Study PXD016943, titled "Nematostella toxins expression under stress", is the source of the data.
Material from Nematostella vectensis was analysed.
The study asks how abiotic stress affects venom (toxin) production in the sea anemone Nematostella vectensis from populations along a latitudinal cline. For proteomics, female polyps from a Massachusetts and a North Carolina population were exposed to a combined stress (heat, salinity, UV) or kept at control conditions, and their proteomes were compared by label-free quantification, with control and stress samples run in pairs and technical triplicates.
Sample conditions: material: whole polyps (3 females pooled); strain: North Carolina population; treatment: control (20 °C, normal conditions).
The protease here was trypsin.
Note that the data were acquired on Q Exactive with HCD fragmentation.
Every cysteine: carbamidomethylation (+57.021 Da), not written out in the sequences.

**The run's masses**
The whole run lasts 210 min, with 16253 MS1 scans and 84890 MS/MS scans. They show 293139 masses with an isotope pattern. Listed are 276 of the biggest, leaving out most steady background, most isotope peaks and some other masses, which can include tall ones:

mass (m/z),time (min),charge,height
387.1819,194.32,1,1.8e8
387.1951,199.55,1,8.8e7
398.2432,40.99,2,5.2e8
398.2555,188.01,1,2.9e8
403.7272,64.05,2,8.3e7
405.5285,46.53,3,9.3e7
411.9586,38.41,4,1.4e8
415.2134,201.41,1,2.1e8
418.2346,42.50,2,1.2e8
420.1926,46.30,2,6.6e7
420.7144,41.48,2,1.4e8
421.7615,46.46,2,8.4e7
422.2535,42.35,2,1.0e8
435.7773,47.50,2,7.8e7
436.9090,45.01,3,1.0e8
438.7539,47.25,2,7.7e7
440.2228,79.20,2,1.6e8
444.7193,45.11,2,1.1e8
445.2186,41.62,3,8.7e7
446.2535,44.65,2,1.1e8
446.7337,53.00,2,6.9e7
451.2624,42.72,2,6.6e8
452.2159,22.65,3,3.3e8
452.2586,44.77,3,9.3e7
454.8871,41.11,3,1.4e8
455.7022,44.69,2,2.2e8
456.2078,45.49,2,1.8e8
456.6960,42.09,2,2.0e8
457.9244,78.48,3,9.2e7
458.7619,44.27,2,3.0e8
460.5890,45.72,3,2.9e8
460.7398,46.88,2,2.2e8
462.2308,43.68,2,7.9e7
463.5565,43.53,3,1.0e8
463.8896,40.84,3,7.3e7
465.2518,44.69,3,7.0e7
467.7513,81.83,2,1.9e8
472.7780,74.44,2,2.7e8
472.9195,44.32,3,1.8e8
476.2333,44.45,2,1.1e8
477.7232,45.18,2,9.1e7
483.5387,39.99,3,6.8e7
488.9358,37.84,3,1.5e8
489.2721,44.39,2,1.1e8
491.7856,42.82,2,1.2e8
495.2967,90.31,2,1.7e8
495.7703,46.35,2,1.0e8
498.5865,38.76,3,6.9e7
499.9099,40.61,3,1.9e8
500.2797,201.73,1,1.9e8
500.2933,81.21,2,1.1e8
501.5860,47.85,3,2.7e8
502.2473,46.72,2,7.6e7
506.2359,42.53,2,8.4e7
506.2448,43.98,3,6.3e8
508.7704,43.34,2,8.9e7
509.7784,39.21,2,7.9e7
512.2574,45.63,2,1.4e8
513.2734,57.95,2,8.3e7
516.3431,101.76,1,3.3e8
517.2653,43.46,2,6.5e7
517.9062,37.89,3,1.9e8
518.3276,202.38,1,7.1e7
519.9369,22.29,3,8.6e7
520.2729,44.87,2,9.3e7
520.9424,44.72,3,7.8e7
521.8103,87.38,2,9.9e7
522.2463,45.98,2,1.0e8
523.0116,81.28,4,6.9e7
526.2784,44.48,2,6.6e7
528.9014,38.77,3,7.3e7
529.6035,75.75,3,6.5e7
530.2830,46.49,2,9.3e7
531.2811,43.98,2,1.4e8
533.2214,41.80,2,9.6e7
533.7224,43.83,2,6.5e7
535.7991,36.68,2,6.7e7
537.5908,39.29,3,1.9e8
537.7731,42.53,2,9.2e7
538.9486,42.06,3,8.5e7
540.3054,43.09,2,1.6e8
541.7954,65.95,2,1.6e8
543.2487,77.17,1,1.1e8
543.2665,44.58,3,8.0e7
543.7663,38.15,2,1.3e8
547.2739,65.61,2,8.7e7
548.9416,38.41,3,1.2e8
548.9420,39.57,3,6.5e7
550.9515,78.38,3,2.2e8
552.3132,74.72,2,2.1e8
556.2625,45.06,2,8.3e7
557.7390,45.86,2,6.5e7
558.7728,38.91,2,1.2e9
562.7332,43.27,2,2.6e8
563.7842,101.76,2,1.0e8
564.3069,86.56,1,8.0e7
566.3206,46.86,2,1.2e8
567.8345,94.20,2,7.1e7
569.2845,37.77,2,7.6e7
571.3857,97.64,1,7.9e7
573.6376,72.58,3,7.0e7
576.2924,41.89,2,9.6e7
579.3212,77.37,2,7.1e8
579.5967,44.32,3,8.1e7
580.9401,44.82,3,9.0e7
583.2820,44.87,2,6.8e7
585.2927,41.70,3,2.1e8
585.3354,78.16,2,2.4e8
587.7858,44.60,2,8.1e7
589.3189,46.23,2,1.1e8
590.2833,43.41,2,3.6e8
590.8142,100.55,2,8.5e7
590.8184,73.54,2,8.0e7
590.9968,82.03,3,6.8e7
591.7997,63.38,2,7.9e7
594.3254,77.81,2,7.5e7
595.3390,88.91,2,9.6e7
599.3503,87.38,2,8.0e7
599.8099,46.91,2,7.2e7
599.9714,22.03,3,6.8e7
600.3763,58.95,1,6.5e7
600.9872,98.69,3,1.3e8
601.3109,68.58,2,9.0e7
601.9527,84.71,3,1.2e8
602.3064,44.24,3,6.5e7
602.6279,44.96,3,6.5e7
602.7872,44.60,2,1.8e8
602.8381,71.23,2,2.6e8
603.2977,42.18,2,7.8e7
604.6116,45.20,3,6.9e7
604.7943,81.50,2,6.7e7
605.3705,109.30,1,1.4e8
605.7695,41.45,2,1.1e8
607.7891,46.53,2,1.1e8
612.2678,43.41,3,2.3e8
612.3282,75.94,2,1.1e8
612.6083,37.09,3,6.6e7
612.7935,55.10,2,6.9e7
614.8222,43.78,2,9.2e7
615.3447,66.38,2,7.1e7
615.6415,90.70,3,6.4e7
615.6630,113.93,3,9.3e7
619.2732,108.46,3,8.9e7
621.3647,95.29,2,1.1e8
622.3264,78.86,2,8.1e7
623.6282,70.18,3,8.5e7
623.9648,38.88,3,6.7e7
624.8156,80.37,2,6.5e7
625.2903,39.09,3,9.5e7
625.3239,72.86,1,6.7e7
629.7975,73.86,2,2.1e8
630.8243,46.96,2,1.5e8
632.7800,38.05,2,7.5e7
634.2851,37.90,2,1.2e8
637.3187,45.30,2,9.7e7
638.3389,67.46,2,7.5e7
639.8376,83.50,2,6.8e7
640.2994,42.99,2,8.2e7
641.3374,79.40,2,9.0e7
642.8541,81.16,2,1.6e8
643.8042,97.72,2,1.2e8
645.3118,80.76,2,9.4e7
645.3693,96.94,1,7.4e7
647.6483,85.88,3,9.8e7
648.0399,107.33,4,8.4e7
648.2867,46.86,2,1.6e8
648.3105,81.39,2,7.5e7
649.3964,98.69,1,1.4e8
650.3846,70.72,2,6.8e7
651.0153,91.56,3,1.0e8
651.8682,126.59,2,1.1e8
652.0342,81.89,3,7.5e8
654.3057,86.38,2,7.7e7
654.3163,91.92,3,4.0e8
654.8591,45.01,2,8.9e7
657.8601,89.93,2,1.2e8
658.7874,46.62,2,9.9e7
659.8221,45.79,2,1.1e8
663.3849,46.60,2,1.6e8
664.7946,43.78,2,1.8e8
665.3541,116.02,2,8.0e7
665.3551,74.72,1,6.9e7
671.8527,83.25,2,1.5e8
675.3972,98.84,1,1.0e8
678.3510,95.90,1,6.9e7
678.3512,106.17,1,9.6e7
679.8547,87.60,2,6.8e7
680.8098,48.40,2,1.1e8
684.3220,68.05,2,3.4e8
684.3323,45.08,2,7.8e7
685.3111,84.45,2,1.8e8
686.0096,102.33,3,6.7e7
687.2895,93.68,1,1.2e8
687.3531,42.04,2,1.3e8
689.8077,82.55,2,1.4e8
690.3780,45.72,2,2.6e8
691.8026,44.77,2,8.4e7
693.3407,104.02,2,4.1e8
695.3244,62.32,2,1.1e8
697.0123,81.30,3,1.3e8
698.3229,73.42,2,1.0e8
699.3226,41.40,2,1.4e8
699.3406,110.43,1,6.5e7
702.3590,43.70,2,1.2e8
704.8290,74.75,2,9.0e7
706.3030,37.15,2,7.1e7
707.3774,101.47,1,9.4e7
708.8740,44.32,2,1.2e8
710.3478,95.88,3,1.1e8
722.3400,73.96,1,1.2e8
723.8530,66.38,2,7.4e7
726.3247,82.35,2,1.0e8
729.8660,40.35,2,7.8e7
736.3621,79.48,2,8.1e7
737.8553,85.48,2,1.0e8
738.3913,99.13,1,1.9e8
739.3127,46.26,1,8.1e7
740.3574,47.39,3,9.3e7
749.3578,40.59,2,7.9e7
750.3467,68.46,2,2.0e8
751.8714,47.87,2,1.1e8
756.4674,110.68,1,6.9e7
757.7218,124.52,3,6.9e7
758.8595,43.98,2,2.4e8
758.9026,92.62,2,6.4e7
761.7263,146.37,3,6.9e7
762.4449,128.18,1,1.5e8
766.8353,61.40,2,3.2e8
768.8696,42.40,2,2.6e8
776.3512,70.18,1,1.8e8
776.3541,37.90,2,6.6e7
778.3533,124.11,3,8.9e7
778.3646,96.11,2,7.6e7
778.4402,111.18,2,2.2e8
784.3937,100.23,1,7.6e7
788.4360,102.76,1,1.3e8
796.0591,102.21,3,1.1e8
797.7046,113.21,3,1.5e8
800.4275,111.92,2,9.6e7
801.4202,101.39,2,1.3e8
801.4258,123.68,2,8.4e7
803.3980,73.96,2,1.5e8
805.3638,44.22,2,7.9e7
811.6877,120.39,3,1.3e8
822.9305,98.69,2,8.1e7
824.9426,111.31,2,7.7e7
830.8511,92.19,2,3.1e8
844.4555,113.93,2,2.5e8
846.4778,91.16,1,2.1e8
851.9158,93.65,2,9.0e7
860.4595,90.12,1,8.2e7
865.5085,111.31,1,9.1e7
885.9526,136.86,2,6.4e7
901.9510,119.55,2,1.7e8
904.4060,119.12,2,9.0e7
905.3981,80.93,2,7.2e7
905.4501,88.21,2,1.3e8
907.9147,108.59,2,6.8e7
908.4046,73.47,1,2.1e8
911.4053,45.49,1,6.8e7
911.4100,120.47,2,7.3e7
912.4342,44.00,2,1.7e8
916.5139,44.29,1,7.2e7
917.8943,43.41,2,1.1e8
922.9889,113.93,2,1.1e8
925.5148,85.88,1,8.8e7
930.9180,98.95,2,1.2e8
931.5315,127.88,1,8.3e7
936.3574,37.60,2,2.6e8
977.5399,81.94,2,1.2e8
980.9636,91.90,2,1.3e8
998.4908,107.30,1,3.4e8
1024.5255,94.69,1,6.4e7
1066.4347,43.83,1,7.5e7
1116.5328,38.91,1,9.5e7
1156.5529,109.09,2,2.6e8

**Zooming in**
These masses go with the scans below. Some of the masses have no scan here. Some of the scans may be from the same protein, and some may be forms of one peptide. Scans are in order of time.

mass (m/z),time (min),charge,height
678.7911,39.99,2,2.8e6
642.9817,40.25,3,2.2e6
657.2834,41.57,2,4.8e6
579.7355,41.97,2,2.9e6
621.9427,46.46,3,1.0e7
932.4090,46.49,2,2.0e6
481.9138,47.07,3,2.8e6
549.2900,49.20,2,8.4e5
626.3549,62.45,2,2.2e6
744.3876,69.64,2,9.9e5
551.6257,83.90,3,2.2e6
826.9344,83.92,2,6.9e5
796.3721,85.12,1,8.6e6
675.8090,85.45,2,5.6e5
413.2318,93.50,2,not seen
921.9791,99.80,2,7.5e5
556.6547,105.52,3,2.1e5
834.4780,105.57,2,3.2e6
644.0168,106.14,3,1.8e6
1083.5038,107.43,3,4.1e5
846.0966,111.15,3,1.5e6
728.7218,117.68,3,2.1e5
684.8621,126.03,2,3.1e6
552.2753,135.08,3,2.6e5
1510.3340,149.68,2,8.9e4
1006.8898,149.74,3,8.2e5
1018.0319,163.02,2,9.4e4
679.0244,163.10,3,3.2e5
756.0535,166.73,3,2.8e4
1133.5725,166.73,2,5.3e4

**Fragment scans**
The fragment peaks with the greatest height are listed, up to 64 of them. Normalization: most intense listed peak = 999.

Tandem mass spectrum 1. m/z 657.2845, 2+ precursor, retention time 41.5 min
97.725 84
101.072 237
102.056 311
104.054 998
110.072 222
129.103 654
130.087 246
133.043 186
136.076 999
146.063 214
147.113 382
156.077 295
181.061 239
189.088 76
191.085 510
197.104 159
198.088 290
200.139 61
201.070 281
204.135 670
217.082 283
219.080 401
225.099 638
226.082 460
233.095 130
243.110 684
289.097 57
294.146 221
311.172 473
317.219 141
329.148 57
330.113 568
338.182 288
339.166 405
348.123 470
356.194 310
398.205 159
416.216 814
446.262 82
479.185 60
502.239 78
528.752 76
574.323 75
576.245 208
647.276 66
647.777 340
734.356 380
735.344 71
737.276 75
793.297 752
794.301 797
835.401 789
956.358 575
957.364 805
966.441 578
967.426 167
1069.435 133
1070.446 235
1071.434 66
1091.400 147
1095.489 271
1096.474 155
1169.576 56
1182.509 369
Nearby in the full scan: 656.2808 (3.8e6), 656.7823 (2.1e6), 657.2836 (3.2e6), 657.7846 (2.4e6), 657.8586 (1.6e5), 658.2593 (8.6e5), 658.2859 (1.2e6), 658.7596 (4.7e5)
Matched peaks: y1 (147.113), y3 (317.219), y4 (446.262), y5 (574.323), y6 (734.356), y7 (835.401), y8 (966.441), y9 (1095.489), y10 (1182.509), b2 (219.080), b3 (348.123), y1-H2O (129.103), y1-NH3 (130.087), b2-H2O (201.070), b3-H2O (330.113), a2 (191.085), int. QEA (329.148), immonium Q (101.072), immonium E (102.056), immonium M (104.054), immonium C(cam) (133.043)
Interpretation: MSEMTCQEAVK
Probability: 0.99
Also possible: none in contention
From: Proteasome subunit alpha type (NEMVEDRAFT_v1g235516, A7SIA2)

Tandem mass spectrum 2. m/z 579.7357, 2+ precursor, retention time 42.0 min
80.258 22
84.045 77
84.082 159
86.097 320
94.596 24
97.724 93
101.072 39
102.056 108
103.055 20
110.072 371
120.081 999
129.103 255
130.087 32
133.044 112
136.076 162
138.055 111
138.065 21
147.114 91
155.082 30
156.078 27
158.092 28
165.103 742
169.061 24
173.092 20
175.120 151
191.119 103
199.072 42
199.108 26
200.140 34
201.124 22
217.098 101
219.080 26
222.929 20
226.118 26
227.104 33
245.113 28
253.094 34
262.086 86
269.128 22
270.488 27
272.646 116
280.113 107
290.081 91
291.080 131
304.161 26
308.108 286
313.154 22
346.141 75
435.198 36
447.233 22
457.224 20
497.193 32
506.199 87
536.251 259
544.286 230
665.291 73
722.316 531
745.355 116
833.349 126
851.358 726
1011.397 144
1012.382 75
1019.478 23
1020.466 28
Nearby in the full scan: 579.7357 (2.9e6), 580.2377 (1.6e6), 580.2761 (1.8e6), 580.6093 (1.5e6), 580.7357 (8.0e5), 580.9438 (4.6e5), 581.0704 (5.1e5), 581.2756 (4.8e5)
Matched peaks: y1 (175.120), y2 (304.161), y3 (435.198), y4 (536.251), y5 (665.291), y6 (722.316), y7 (851.358), y8 (1011.397), y8(2+) (506.199), b2 (308.108), y1-NH3 (158.092), y7-H2O (833.349), y8-H2O(2+) (497.193), a2 (280.113), int. CE-CO (262.086), int. CE (290.081), immonium E-H2O (84.045), immonium E (102.056), immonium F (120.081), immonium C(cam) (133.044)
Interpretation: FCEGETMER
Probability: 0.99
Also possible: none in contention
From: Uncharacterized protein (NEMVEDRAFT_v1g79287, A7RET2)

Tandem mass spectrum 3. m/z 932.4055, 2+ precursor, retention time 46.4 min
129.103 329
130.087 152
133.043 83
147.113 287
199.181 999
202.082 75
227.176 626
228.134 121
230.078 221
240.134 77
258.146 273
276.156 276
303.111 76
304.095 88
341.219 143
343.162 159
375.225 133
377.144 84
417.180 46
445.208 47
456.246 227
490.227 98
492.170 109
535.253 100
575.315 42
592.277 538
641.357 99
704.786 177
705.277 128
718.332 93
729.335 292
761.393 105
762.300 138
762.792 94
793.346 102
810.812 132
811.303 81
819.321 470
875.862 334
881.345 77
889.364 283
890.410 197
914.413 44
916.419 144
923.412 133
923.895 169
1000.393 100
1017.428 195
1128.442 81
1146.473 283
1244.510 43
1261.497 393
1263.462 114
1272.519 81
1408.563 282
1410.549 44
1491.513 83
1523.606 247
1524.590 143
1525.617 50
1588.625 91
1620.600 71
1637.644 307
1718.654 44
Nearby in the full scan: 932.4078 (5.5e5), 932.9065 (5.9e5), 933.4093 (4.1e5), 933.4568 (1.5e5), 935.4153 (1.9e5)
Matched peaks: y1 (147.113), y2 (276.156), y3 (375.225), y4 (535.253), y5 (592.277), y6 (729.335), y7 (889.364), y8 (1017.428), y9 (1146.473), y10 (1261.497), y11 (1408.563), y11(2+) (704.786), y12 (1523.606), y12(2+) (762.300), y13 (1637.644), y13(2+) (819.321), y14(2+) (875.862), b2 (227.176), b3 (341.219), b4 (456.246), y1-H2O (129.103), y1-NH3 (130.087), y2-H2O (258.146), y8-NH3 (1000.393), y13-NH3 (1620.600), y13-NH3(2+) (810.812), a2 (199.181), p-H2O(2+) (923.412), p-NH3(2+) (923.895), int. ND-CO (202.082), int. LN (228.134), int. ND (230.078), int. LND (343.162), int. NDF (377.144), int. LNDF (490.227), int. NDFD (492.170), immonium C(cam) (133.043)
Interpretation: ILNDFDEQCHGCVEK
Probability: 0.90
Also possible: none in contention
From: Mesencephalic astrocyte-derived neurotrophic factor homolog (NEMVEDRAFT_v1g84327, A7RKA3)

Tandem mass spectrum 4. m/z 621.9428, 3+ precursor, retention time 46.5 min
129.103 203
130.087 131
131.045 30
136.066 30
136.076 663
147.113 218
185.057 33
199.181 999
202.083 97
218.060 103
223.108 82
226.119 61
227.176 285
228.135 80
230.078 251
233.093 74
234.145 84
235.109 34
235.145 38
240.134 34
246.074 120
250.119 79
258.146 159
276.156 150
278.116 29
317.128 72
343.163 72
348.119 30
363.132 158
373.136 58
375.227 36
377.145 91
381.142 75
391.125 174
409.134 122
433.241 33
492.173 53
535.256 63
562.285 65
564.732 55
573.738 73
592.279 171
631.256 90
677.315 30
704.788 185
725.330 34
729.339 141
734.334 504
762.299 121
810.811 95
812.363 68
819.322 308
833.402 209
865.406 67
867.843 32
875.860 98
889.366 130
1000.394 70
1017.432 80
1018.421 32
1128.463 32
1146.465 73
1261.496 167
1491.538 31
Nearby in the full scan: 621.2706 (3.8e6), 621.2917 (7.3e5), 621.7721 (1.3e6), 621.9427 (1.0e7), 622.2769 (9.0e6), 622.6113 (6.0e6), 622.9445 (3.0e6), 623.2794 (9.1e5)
The same neutral mass as scan 3, in a different charge state and at about the same time. Recurring here: that scan's y7, y8, y9, y10, y11(2+), y12(2+), y13(2+) and y14(2+).
Matched peaks: y1 (147.113), y2 (276.156), y3 (375.227), y4 (535.256), y5 (592.279), y6 (729.339), y7 (889.366), y8 (1017.432), y9 (1146.465), y9(2+) (573.738), y10 (1261.496), y10(2+) (631.256), y11(2+) (704.788), y12(2+) (762.299), y13(2+) (819.322), y14(2+) (875.860), b2 (227.176), y1-H2O (129.103), y1-NH3 (130.087), y2-H2O (258.146), y8-NH3 (1000.394), y9-H2O (1128.463), y9-H2O(2+) (564.732), y13-NH3(2+) (810.811), a2 (199.181), int. ND-CO (202.083), int. GC (218.060), int. LN (228.135), int. ND (230.078), int. GCV (317.128), int. LND (343.163), int. DEQ (373.136), int. NDF (377.145), int. NDFD (492.173)
Interpretation: ILNDFDEQCHGCVEK
Probability: 0.99
Also possible: none in contention
From: Mesencephalic astrocyte-derived neurotrophic factor homolog (NEMVEDRAFT_v1g84327, A7RKA3)

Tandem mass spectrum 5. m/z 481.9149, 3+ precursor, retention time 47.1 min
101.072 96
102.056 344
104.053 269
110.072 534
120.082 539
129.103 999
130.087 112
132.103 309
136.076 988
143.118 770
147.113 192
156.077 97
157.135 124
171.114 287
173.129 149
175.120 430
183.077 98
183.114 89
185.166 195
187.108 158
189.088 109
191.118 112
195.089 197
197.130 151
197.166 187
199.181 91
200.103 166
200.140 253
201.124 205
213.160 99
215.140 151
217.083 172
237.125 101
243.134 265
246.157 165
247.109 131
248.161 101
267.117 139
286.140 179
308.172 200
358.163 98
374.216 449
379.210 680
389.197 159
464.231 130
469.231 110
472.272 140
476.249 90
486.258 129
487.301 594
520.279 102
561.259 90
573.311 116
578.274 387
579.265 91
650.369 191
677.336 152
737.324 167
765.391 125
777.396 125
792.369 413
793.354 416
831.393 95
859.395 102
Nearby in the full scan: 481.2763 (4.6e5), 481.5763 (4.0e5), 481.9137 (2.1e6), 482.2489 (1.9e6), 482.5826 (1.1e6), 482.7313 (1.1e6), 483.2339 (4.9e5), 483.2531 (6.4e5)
Matched peaks: y1 (132.103), y7 (859.395), b4 (486.258), y2-H2O (243.134), b4-NH3 (469.231), immonium E (102.056), immonium M (104.053), immonium H (110.072)
Interpretation: KIEDVMKDHSEL
Probability: 0.90
Also possible: none in contention
From: Mesencephalic astrocyte-derived neurotrophic factor homolog (NEMVEDRAFT_v1g84327, A7RKA3)

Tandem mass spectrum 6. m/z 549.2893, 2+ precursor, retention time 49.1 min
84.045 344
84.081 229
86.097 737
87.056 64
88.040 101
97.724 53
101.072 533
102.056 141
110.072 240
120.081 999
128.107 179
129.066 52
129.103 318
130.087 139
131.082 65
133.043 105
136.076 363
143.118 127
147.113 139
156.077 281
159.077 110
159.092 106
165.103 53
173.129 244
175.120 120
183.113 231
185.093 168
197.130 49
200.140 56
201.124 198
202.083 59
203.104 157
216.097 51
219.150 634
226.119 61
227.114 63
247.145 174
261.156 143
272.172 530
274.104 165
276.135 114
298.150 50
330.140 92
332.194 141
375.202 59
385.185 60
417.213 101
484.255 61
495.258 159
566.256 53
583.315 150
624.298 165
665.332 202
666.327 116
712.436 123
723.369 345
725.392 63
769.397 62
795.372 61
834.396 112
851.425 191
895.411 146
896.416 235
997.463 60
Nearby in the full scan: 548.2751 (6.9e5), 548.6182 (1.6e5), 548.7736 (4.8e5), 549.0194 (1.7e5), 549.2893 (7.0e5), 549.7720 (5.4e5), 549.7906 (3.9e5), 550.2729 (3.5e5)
Matched peaks: y1 (147.113), y2 (261.156), y3 (332.194), y4 (495.258), y5 (624.298), y6 (723.369), y7 (851.425), b2 (247.145), b3 (375.202), y1-H2O (129.103), y1-NH3 (130.087), y7-NH3 (834.396), y7-H2O(2+) (417.213), a2 (219.150), immonium E-H2O (84.045), immonium K-NH3 (84.081), immonium N (87.056), immonium Q (101.072), immonium E (102.056), immonium F (120.081), immonium Y (136.076)
Interpretation: VFQVEYANK
Probability: 0.99
Also possible: none in contention
From: Proteasome subunit alpha type (NEMVEDRAFT_v1g235516, A7SIA2)

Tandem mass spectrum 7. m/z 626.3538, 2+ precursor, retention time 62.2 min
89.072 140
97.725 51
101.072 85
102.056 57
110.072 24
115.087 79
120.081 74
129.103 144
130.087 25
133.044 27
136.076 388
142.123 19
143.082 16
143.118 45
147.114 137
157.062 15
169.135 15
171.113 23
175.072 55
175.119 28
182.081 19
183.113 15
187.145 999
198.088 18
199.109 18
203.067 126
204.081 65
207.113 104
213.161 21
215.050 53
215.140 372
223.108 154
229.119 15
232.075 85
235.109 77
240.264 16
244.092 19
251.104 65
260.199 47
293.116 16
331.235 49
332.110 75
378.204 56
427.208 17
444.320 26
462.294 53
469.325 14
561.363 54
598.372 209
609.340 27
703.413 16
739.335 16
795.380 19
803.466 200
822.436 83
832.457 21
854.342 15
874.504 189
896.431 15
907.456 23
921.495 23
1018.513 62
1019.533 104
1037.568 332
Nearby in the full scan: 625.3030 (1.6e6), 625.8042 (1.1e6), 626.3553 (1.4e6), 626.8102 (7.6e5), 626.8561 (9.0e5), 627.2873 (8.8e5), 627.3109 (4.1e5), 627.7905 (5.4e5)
Matched peaks: y1 (147.114), y2 (260.199), y4 (462.294), y5 (561.363), y8 (803.466), y9 (874.504), y10 (1037.568), b2 (215.140), b3 (378.204), y1-H2O (129.103), y1-NH3 (130.087), a2 (187.145), int. AV-CO (143.118), int. AV (171.113), int. YA-CO (207.113), int. YA (235.109), immonium Y (136.076)
Interpretation: TIYAGNAVTTIK
Probability: 0.99
Also possible: none in contention
From: Electron transfer flavoprotein subunit alpha (NEMVEDRAFT_v1g181047, A7RR94)

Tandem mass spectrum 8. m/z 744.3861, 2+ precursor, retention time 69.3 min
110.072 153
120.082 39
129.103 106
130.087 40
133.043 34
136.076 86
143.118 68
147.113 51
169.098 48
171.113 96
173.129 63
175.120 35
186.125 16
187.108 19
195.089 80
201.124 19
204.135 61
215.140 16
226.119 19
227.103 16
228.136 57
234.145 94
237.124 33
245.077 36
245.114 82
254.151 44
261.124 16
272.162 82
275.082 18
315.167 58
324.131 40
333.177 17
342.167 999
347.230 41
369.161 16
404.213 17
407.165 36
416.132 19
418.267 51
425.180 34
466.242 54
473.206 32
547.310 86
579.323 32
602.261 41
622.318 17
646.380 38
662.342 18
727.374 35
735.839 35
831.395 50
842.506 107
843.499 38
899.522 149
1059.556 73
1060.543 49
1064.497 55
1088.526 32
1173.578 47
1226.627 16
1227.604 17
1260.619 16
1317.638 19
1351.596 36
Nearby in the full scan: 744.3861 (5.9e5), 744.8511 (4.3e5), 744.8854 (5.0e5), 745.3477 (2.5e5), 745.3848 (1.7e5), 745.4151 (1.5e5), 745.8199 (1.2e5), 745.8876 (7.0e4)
Matched peaks: y1 (147.113), y2 (234.145), y3 (347.230), y4 (418.267), y5 (547.310), y6 (646.380), y8 (842.506), y9 (899.522), y10 (1059.556), y12 (1260.619), y13 (1317.638), b2 (171.113), b3 (228.136), b4 (315.167), y1-H2O (129.103), y1-NH3 (130.087), a2 (143.118), int. GPV (254.151), int. ALS (272.162), immonium C(cam) (133.043)
Interpretation: VAGSNCGPVVEALSK
Probability: 0.99
Also possible: none in contention
From: Electron transfer flavoprotein subunit alpha (NEMVEDRAFT_v1g181047, A7RR94)

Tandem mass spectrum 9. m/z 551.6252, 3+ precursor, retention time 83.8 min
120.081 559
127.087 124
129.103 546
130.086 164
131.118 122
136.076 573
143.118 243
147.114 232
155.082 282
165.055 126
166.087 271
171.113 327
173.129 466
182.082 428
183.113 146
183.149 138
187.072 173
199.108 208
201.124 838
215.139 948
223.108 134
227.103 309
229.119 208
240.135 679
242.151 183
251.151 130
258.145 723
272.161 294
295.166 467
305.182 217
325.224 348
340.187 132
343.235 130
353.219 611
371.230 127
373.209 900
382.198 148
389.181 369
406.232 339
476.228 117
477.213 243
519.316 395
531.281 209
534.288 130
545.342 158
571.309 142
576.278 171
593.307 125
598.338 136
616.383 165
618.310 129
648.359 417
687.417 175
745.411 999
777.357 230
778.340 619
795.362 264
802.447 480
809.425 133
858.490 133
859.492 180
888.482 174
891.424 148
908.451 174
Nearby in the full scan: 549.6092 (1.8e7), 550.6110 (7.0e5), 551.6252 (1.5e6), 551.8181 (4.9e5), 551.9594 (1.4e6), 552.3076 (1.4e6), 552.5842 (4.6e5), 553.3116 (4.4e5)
Matched peaks: y1 (147.114), y3 (305.182), y4 (406.232), y5 (519.316), y6 (648.359), y7 (745.411), y7(2+) (373.209), y8 (858.490), b5 (593.307), b7 (795.362), b8 (908.451), y1-H2O (129.103), y1-NH3 (130.086), y2-NH3 (201.124), y11-H2O(2+) (571.309), b4-H2O (476.228), b4-NH3 (477.213), b5-NH3 (576.278), b7-H2O (777.357), b7-NH3 (778.340), b7-H2O(2+) (389.181), b8-NH3 (891.424), int. LPE (340.187)
Interpretation: QDLHVSDLPELTSAK
Probability: 0.99
Also possible: none in contention
From: Electron transfer flavoprotein subunit alpha (NEMVEDRAFT_v1g181047, A7RR94)

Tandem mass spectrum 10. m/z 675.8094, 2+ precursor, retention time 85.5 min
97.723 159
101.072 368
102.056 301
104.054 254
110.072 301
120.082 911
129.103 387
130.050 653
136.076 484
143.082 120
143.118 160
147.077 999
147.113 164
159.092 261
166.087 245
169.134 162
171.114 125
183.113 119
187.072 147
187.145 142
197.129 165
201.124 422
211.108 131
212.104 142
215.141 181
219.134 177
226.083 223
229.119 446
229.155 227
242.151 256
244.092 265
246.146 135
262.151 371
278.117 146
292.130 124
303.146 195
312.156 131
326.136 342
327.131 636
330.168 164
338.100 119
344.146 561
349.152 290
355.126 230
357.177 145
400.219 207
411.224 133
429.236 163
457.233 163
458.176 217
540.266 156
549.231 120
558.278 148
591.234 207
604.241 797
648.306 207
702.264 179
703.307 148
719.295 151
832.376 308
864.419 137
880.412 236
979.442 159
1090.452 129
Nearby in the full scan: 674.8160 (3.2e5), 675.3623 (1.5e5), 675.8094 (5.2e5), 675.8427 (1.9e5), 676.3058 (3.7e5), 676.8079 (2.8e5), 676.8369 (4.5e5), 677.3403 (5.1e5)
Matched peaks: y1 (147.077), y2 (278.117), y5 (604.241), y6 (703.307), b2 (143.082), b3 (242.151), b4 (357.177), b7 (648.306), y1-NH3 (130.050), int. DAG (244.092), int. AGY (292.130), int. PND (327.131), immonium Q (101.072), immonium M (104.054), immonium Y (136.076)
Interpretation: AAVDAGYVPNDMQ
Probability: 0.99
Also possible: none in contention
From: Electron transfer flavoprotein subunit alpha (NEMVEDRAFT_v1g181047, A7RR94)

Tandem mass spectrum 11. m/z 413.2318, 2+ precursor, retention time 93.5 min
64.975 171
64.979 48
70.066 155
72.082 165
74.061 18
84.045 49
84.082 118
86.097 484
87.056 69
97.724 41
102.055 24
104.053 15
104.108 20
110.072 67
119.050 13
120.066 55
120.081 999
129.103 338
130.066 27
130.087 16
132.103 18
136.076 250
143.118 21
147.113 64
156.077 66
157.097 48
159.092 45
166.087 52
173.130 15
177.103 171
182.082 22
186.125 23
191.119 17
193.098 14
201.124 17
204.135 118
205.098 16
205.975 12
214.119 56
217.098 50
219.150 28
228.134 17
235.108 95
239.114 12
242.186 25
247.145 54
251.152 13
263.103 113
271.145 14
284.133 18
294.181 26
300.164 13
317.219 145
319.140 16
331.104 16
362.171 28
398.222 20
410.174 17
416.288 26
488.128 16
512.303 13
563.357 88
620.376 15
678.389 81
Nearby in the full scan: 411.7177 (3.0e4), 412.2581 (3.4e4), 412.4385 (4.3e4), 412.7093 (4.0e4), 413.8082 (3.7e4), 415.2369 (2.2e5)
Matched peaks: y1 (147.113), y2 (204.135), y3 (317.219), y4 (416.288), y5 (563.357), y6 (678.389), b2 (263.103), b3 (410.174), y1-H2O (129.103), y1-NH3 (130.087), y2-H2O (186.125), a2 (235.108), int. FV-CO (219.150), int. FV (247.145), int. DFV (362.171), immonium V (72.082), immonium K-NH3 (84.082), immonium L/I (86.097), immonium F (120.081)
Interpretation: FDFVLGK
Probability: 0.99
Also possible: none in contention
From: UAP56-interacting factor (NEMVEDRAFT_v1g247672, A7SVP5)

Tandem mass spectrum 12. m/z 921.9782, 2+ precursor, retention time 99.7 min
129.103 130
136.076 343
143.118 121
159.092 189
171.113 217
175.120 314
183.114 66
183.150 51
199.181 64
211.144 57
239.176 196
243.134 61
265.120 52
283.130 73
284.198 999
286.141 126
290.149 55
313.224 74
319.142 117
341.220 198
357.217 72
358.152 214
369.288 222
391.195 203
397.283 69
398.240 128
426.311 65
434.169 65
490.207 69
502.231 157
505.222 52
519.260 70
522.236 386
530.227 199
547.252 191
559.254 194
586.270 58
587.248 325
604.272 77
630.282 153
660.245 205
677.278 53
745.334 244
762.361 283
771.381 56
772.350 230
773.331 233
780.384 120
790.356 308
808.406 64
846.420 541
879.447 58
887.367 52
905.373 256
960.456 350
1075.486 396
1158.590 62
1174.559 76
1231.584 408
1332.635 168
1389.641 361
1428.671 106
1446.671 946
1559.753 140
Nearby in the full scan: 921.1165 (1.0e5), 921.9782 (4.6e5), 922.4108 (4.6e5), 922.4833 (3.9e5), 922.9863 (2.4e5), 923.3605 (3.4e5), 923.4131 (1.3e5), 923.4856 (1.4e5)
Matched peaks: y1 (175.120), y2 (290.149), y3 (391.195), y4 (522.236), y7 (846.420), y8 (960.456), y9 (1075.486), y10 (1174.559), y11 (1231.584), y12 (1332.635), y13 (1389.641), y14 (1446.671), y15 (1559.753), y15(2+) (780.384), b2 (171.113), b3 (284.198), b4 (397.283), y14-H2O (1428.671), y15-H2O(2+) (771.381), a2 (143.118), a4 (369.288), int. GIIG (341.220)
Interpretation: IGIIGGTGVDNPNIMTDR
Probability: 0.99
Also possible: none in contention
From: S-methyl-5'-thioadenosine phosphorylase (v1g214799, A7SN31)

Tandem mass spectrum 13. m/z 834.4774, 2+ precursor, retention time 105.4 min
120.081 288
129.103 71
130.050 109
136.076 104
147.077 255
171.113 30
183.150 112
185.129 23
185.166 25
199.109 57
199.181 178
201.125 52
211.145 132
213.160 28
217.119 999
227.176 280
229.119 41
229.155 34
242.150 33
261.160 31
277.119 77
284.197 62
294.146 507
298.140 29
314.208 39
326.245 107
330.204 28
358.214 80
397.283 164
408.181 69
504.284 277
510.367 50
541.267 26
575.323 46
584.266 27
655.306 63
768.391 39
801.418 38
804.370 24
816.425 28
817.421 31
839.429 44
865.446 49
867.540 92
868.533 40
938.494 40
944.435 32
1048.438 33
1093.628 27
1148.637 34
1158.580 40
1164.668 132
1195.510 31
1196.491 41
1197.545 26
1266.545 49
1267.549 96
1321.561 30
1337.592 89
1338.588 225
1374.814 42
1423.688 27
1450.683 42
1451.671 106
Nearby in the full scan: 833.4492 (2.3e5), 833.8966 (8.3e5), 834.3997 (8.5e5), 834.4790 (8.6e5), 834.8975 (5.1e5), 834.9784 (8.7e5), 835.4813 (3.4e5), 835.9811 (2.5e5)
Matched peaks: y1 (147.077), y2 (294.146), y4 (504.284), y5 (575.323), y7 (801.418), y10 (1158.580), b2 (227.176), b3 (326.245), b4 (397.283), b5 (510.367), b8 (867.540), b10 (1093.628), b11 (1164.668), b13 (1374.814), y1-NH3 (130.050), y2-NH3 (277.119), a2 (199.181), int. VA (171.113), int. PI-CO (183.150), int. AI (185.129), int. IV-CO (185.166), int. PI (211.145), int. IV (213.160), int. IF (261.160), int. IVA (284.197), int. PEA (298.140), int. PIF (358.214), immonium F (120.081)
Interpretation: IIVAINKDPEAPIFQ
Probability: 0.99
Also possible: none in contention
From: Electron transfer flavoprotein subunit alpha (NEMVEDRAFT_v1g181047, A7RR94)

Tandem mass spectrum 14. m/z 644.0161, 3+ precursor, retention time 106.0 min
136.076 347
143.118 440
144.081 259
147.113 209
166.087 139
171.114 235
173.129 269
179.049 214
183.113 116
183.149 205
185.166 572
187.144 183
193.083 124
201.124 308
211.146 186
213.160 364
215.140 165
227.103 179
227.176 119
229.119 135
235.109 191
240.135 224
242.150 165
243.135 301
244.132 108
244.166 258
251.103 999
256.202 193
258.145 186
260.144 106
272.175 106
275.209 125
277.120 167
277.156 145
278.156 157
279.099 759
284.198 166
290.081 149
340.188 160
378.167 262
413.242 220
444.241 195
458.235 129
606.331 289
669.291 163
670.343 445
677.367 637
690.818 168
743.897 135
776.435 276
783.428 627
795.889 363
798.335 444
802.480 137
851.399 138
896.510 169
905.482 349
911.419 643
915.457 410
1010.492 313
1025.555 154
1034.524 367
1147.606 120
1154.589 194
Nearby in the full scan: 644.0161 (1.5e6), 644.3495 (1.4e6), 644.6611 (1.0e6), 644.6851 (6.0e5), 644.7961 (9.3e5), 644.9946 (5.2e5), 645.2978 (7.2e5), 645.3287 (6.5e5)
Matched peaks: none
Interpretation: unidentified
Some peaks fit a peptide that may have been co-isolated: DYVIEEDFMK (2+, m/z 644.80): y1 (147.113), y2 (278.156), b2 (279.099), b3 (378.167), y5 (669.291), y6 (798.335), y7 (911.419), y8 (1010.492)

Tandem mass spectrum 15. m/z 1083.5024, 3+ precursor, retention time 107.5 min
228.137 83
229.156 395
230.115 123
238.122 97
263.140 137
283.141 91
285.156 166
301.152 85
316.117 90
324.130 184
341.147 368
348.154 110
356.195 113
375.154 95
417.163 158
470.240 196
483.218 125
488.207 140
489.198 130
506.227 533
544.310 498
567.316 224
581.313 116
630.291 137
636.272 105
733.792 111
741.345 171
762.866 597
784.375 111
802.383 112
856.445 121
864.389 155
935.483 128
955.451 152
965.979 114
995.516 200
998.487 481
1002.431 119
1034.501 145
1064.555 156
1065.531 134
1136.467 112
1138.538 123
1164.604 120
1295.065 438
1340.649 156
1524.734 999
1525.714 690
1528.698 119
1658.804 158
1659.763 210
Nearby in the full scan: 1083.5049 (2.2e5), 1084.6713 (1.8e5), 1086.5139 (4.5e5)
Matched peaks: y5 (567.316), y12 (1340.649), y14 (1524.734), y14(2+) (762.866), b3 (230.115), b5 (506.227), y2-NH3 (229.156), b7-H2O (630.291), int. GAV (228.137), int. GGAV (285.156), int. AED (316.117), int. AFE (348.154), int. ASTD (375.154), int. TAED (417.163)
Interpretation: GTAFEAASTDGGAVTAEDAPSSDTNNELSSFVK with an M+2 precursor
Probability: 0.60
Also possible: none of these - 0.40
From: Electron transfer flavoprotein subunit alpha (NEMVEDRAFT_v1g181047, A7RR94), if the peptide is right

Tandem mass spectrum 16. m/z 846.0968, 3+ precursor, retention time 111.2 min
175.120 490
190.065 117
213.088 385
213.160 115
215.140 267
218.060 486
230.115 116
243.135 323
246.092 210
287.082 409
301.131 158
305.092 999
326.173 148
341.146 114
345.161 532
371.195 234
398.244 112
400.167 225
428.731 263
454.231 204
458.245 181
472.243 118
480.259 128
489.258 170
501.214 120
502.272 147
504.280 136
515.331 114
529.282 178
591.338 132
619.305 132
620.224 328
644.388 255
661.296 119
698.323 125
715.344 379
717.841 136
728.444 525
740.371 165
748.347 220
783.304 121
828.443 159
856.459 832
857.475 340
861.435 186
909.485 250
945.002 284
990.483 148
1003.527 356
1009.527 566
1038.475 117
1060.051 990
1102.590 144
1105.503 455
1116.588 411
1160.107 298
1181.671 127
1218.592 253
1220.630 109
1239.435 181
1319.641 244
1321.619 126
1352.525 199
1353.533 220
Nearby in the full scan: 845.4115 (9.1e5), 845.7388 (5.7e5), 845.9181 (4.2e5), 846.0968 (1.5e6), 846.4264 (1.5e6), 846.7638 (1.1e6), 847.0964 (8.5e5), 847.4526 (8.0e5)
Matched peaks: y1 (175.120), y7 (856.459), y7(2+) (428.731), y8 (1003.527), y8(2+) (502.272), y9 (1102.590), y15(2+) (909.485), y16(2+) (945.002), y17(2+) (1009.527), y18(2+) (1060.051), y19(2+) (1116.588), y20(2+) (1160.107), b2 (218.060), b3 (305.092), b9 (1038.475), b12(2+) (661.296), b13(2+) (717.841), y6-H2O(2+) (371.195), b3-H2O (287.082), b4-H2O (400.167), b5-H2O (501.214), a2 (190.065), int. PD (213.088), int. IV (213.160), int. LT (215.140), int. EI (243.135), int. PDQ (341.146), int. PDQI (454.231)
Interpretation: CGSLTEAYRPGEIVFPDQIIDR
Probability: 0.99
Also possible: none in contention
From: S-methyl-5'-thioadenosine phosphorylase (v1g214799, A7SN31)

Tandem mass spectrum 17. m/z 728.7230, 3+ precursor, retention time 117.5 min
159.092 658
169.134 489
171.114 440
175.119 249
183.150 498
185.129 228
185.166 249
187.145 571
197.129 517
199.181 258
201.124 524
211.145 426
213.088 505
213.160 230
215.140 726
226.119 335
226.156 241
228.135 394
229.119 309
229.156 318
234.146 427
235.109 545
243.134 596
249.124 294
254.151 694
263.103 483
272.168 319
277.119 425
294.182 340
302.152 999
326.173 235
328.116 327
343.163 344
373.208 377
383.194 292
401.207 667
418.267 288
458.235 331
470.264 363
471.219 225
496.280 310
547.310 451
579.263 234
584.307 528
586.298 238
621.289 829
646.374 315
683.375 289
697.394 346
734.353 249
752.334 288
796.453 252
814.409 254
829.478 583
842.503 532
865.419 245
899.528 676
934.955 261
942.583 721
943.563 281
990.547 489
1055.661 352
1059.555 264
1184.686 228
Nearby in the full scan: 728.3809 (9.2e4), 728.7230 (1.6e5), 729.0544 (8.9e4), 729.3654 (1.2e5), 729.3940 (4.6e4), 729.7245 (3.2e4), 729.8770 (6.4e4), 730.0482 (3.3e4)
Relative to scan 8, this peptide measures about 696.39 Da heavier. Recurring here: scan 8's y2, y4, y5, y6, y8, y9 and y10.
Matched peaks: y2 (234.146), y4 (418.267), y5 (547.310), y6 (646.374), y8 (842.503), y9 (899.528), y10 (1059.555), b2 (171.114), b3 (228.135), b4 (343.163), b7 (584.307), b8 (697.394), b9 (796.453), y4-NH3(2+) (201.124), int. GPV (254.151), int. EALS (401.207), int. PVVEA (496.280)
Interpretation: IGGDVAALVAGSNCGPVVEALSK
Probability: 0.99
Also possible: none in contention
From: Electron transfer flavoprotein subunit alpha (NEMVEDRAFT_v1g181047, A7RR94)

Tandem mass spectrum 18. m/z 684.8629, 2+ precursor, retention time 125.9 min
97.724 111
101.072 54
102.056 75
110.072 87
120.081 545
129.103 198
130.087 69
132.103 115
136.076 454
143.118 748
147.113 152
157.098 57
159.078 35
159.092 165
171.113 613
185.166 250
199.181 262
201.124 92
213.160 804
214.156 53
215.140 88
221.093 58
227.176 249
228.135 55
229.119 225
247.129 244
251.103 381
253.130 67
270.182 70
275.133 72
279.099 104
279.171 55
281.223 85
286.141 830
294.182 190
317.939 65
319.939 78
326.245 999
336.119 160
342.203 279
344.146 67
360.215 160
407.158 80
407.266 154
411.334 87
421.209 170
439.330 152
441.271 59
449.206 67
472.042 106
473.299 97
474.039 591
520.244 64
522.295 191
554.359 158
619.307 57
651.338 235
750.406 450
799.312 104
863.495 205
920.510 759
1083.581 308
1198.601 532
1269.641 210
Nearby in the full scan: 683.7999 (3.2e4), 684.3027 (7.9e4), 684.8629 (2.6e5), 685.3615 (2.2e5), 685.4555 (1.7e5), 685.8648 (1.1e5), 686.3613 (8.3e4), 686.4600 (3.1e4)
Matched peaks: y1 (147.113), y2 (294.182), y3 (407.266), y4 (522.295), y5 (651.338), y6 (750.406), y7 (863.495), y8 (920.510), y9 (1083.581), y10 (1198.601), y11 (1269.641), b2 (171.113), b3 (286.141), b4 (449.206), b6 (619.307), y1-H2O (129.103), y1-NH3 (130.087), a2 (143.118), a4 (421.209), int. LV-CO (185.166), int. VE-CO (201.124), int. LV (213.160), int. YG (221.093), int. VE (229.119), int. DY-CO (251.103), int. GLV (270.182), int. DY (279.099), int. DYG (336.119), int. LVE (342.203), int. VED (344.146), int. ADYG (407.158), immonium E (102.056), immonium F (120.081), immonium Y (136.076)
Interpretation: VADYGLVEDLFK
Probability: 0.99
Also possible: none in contention
From: Electron transfer flavoprotein subunit alpha (NEMVEDRAFT_v1g181047, A7RR94)

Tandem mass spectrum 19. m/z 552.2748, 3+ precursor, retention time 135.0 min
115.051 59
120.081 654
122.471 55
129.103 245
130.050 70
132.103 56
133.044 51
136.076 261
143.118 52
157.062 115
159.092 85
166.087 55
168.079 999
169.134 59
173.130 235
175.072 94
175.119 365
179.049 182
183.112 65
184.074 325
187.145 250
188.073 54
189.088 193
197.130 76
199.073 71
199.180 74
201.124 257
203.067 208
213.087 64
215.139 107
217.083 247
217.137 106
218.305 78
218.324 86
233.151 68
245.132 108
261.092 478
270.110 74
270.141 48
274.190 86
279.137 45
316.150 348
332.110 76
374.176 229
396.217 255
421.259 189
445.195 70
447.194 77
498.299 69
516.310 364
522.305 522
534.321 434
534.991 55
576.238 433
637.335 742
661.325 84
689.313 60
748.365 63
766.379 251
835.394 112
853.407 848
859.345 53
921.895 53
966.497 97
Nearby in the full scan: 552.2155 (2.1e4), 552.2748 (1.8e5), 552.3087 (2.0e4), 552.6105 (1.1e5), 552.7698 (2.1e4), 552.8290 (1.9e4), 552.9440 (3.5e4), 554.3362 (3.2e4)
Matched peaks: y1 (175.119), y2 (274.190), y3 (421.259), y4 (522.305), y5 (637.335), y6 (766.379), y7 (853.407), y8 (966.497), b2 (203.067), b3 (316.150), b4 (447.194), b5 (576.238), b6 (689.313), y6-H2O (748.365), y7-H2O (835.394), y11-H2O(2+) (661.325), a2 (175.072), int. LS-CO (173.130), int. LS-H2O (183.112), int. SE-CO (189.088), int. SE-H2O (199.073), int. LS (201.124), int. SE (217.083), int. IM-CO (217.137), int. IM (245.132), int. ME (261.092), int. SED (332.110), int. IME (374.176), int. LSED (445.195), immonium F (120.081)
Interpretation: SDIMEILSEDTFVR
Probability: 0.99
Also possible: none in contention
From: Electron transfer flavoprotein subunit alpha (NEMVEDRAFT_v1g181047, A7RR94)

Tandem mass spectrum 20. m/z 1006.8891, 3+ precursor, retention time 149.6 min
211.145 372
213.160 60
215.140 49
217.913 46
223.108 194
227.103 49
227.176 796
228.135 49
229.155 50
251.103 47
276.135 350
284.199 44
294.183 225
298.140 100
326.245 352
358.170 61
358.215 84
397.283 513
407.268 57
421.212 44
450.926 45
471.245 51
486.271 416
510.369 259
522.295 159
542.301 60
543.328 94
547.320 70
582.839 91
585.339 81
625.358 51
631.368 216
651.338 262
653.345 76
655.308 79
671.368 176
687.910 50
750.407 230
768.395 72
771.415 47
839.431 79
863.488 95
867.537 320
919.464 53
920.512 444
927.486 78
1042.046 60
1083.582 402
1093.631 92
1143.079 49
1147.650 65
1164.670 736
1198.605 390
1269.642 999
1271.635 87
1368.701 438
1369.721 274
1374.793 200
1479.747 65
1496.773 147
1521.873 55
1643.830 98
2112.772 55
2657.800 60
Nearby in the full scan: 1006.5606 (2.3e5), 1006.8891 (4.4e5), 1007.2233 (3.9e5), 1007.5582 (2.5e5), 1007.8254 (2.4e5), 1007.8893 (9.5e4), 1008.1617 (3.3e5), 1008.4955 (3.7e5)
Matched peaks: y2 (294.183), y3 (407.268), y4 (522.295), y5 (651.338), y6 (750.407), y7 (863.488), y8 (920.512), y9 (1083.582), y10 (1198.605), y11 (1269.642), y12 (1368.701), y13 (1496.773), y14 (1643.830), y16(2+) (927.486), b2 (227.176), b3 (326.245), b4 (397.283), b5 (510.369), b8 (867.537), b10 (1093.631), b10(2+) (547.320), b11 (1164.670), b11(2+) (582.839), b12(2+) (631.368), b13(2+) (687.910), b14 (1521.873), y13-NH3 (1479.747), b11-NH3 (1147.650), int. PI (211.145), int. IV (213.160), int. PE (227.103), int. IN (228.135), int. FQ (276.135), int. IVA (284.199), int. PEA (298.140), int. PIF (358.215), int. PIFQ (486.271), int. PIFQV (585.339)
Interpretation: IIVAINKDPEAPIFQVADYGLVEDLFK with an M+1 precursor
Probability: 0.99
Also possible: none in contention
From: Electron transfer flavoprotein subunit alpha (NEMVEDRAFT_v1g181047, A7RR94)

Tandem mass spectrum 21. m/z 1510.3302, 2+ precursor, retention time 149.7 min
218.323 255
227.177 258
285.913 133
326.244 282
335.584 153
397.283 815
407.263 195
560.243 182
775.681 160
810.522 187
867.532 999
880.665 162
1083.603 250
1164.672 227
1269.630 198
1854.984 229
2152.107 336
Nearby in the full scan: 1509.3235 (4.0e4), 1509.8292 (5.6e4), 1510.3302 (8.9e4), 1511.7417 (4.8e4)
Matched peaks: y3 (407.263), y11 (1269.630), b2 (227.177), b3 (326.244), b4 (397.283), b8 (867.532), b11 (1164.672)
Interpretation: IIVAINKDPEAPIFQVADYGLVEDLFK with an M+2 precursor
Probability: 0.80
Also possible: IIVAINKDPEAPIFQ[Deamidated]VADYGLVEDLFK with an M+1 precursor - 0.10
From: Electron transfer flavoprotein subunit alpha (NEMVEDRAFT_v1g181047, A7RR94)

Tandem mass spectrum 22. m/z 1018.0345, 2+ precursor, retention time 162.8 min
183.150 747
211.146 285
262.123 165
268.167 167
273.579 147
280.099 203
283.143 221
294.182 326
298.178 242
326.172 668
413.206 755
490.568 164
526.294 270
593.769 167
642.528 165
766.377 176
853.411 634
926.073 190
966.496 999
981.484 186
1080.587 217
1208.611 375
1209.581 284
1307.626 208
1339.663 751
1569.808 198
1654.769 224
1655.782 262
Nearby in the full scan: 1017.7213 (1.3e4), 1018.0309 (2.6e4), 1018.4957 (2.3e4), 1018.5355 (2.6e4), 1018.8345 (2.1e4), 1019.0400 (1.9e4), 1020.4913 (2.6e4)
Compared with scan 19, this peptide measures about 380.25 Da heavier. Recurring here: that scan's y6, y7 and y8.
Matched peaks: y6 (766.377), y7 (853.411), y8 (966.496), y10 (1208.611), y11 (1339.663), b3 (268.167), int. PLS (298.178), int. PLSD (413.206), int. PLSDI (526.294)
Interpretation: VAPLSDIMEILSEDTFVR
Probability: 0.90
Also possible: none in contention
From: Electron transfer flavoprotein subunit alpha (NEMVEDRAFT_v1g181047, A7RR94)

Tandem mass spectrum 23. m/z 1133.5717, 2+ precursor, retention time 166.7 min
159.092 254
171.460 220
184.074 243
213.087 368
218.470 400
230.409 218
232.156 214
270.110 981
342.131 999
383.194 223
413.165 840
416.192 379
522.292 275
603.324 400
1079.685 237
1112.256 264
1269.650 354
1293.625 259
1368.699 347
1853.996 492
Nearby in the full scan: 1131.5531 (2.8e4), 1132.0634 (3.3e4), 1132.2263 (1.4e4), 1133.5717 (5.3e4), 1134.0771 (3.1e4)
Matched peaks: y4 (522.292), y11 (1269.650), y12 (1368.699), y16 (1853.996), b2 (213.087), b3 (342.131), b4 (413.165)
Interpretation: DPEAPIFQVADYGLVEDLFK
Probability: 0.90
Also possible: none in contention
From: Electron transfer flavoprotein subunit alpha (NEMVEDRAFT_v1g181047, A7RR94)

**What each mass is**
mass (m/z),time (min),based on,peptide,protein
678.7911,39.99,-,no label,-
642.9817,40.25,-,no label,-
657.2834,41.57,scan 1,MSEMTCQEAVK,Proteasome subunit alpha type (A7SIA2)
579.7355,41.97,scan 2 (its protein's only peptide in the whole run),FCEGETMER,Uncharacterized protein (A7RET2) (rests on one peptide)
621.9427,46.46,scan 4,ILNDFDEQCHGCVEK,Mesencephalic astrocyte-derived neurotrophic factor homolog (A7RKA3)
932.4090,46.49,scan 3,ILNDFDEQCHGCVEK,Mesencephalic astrocyte-derived neurotrophic factor homolog (A7RKA3)
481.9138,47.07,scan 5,KIEDVMKDHSEL,Mesencephalic astrocyte-derived neurotrophic factor homolog (A7RKA3)
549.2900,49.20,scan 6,VFQVEYANK,Proteasome subunit alpha type (A7SIA2)
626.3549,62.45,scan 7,TIYAGNAVTTIK,Electron transfer flavoprotein subunit alpha (A7RR94)
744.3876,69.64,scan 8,VAGSNCGPVVEALSK,Electron transfer flavoprotein subunit alpha (A7RR94)
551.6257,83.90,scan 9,QDLHVSDLPELTSAK,Electron transfer flavoprotein subunit alpha (A7RR94)
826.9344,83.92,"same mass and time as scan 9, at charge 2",QDLHVSDLPELTSAK,Electron transfer flavoprotein subunit alpha (A7RR94)
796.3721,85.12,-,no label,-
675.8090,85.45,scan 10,AAVDAGYVPNDMQ,Electron transfer flavoprotein subunit alpha (A7RR94)
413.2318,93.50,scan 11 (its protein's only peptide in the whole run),FDFVLGK,UAP56-interacting factor (A7SVP5) (rests on one peptide)
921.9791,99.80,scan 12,IGIIGGTGVDNPNIMTDR,v1g214799
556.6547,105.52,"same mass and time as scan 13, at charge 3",IIVAINKDPEAPIFQ,Electron transfer flavoprotein subunit alpha (A7RR94)
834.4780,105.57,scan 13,IIVAINKDPEAPIFQ,Electron transfer flavoprotein subunit alpha (A7RR94)
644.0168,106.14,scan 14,no label,-
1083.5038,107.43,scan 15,GTAFEAASTDGGAVTAEDAPSSDTNNELSSFVK with an M+2 precursor (uncertain),"Electron transfer flavoprotein subunit alpha (A7RR94), if the peptide is right"
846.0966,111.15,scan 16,CGSLTEAYRPGEIVFPDQIIDR,v1g214799
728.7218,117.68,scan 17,IGGDVAALVAGSNCGPVVEALSK,Electron transfer flavoprotein subunit alpha (A7RR94)
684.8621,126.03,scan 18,VADYGLVEDLFK,Electron transfer flavoprotein subunit alpha (A7RR94)
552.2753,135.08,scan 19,SDIMEILSEDTFVR,Electron transfer flavoprotein subunit alpha (A7RR94)
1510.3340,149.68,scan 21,IIVAINKDPEAPIFQVADYGLVEDLFK with an M+2 precursor (uncertain),Electron transfer flavoprotein subunit alpha (A7RR94)
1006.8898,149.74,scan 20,IIVAINKDPEAPIFQVADYGLVEDLFK with an M+1 precursor,Electron transfer flavoprotein subunit alpha (A7RR94)
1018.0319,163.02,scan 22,VAPLSDIMEILSEDTFVR,Electron transfer flavoprotein subunit alpha (A7RR94)
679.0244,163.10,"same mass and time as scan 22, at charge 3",VAPLSDIMEILSEDTFVR,Electron transfer flavoprotein subunit alpha (A7RR94)
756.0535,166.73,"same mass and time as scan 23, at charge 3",DPEAPIFQVADYGLVEDLFK,Electron transfer flavoprotein subunit alpha (A7RR94)
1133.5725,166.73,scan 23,DPEAPIFQVADYGLVEDLFK,Electron transfer flavoprotein subunit alpha (A7RR94)

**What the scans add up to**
- Scans 1 and 6: 2 peptides of Proteasome subunit alpha type (NEMVEDRAFT_v1g235516, A7SIA2). These scans cover residues 21-29 and 181-191 of its 254 residues.
- Scans 3, 4 and 5: 2 peptides of Mesencephalic astrocyte-derived neurotrophic factor homolog (NEMVEDRAFT_v1g84327, A7RKA3). These scans cover residues 31-45 and 51-62 of its 62 residues.
- Scans 7, 8, 9, 10, 13, 17, 18, 19, 20, 21, 22 and 23: 11 peptides of Electron transfer flavoprotein subunit alpha (NEMVEDRAFT_v1g181047, A7RR94). These scans cover residues 54-76, 136-165, 210-224, 258-270 and 303-329 of its 338 residues. Scan 15 may belong here too.
- Scans 12 and 16: 2 peptides of S-methyl-5'-thioadenosine phosphorylase (v1g214799, A7SN31). These scans cover residues 8-25 and 91-112 of its 298 residues.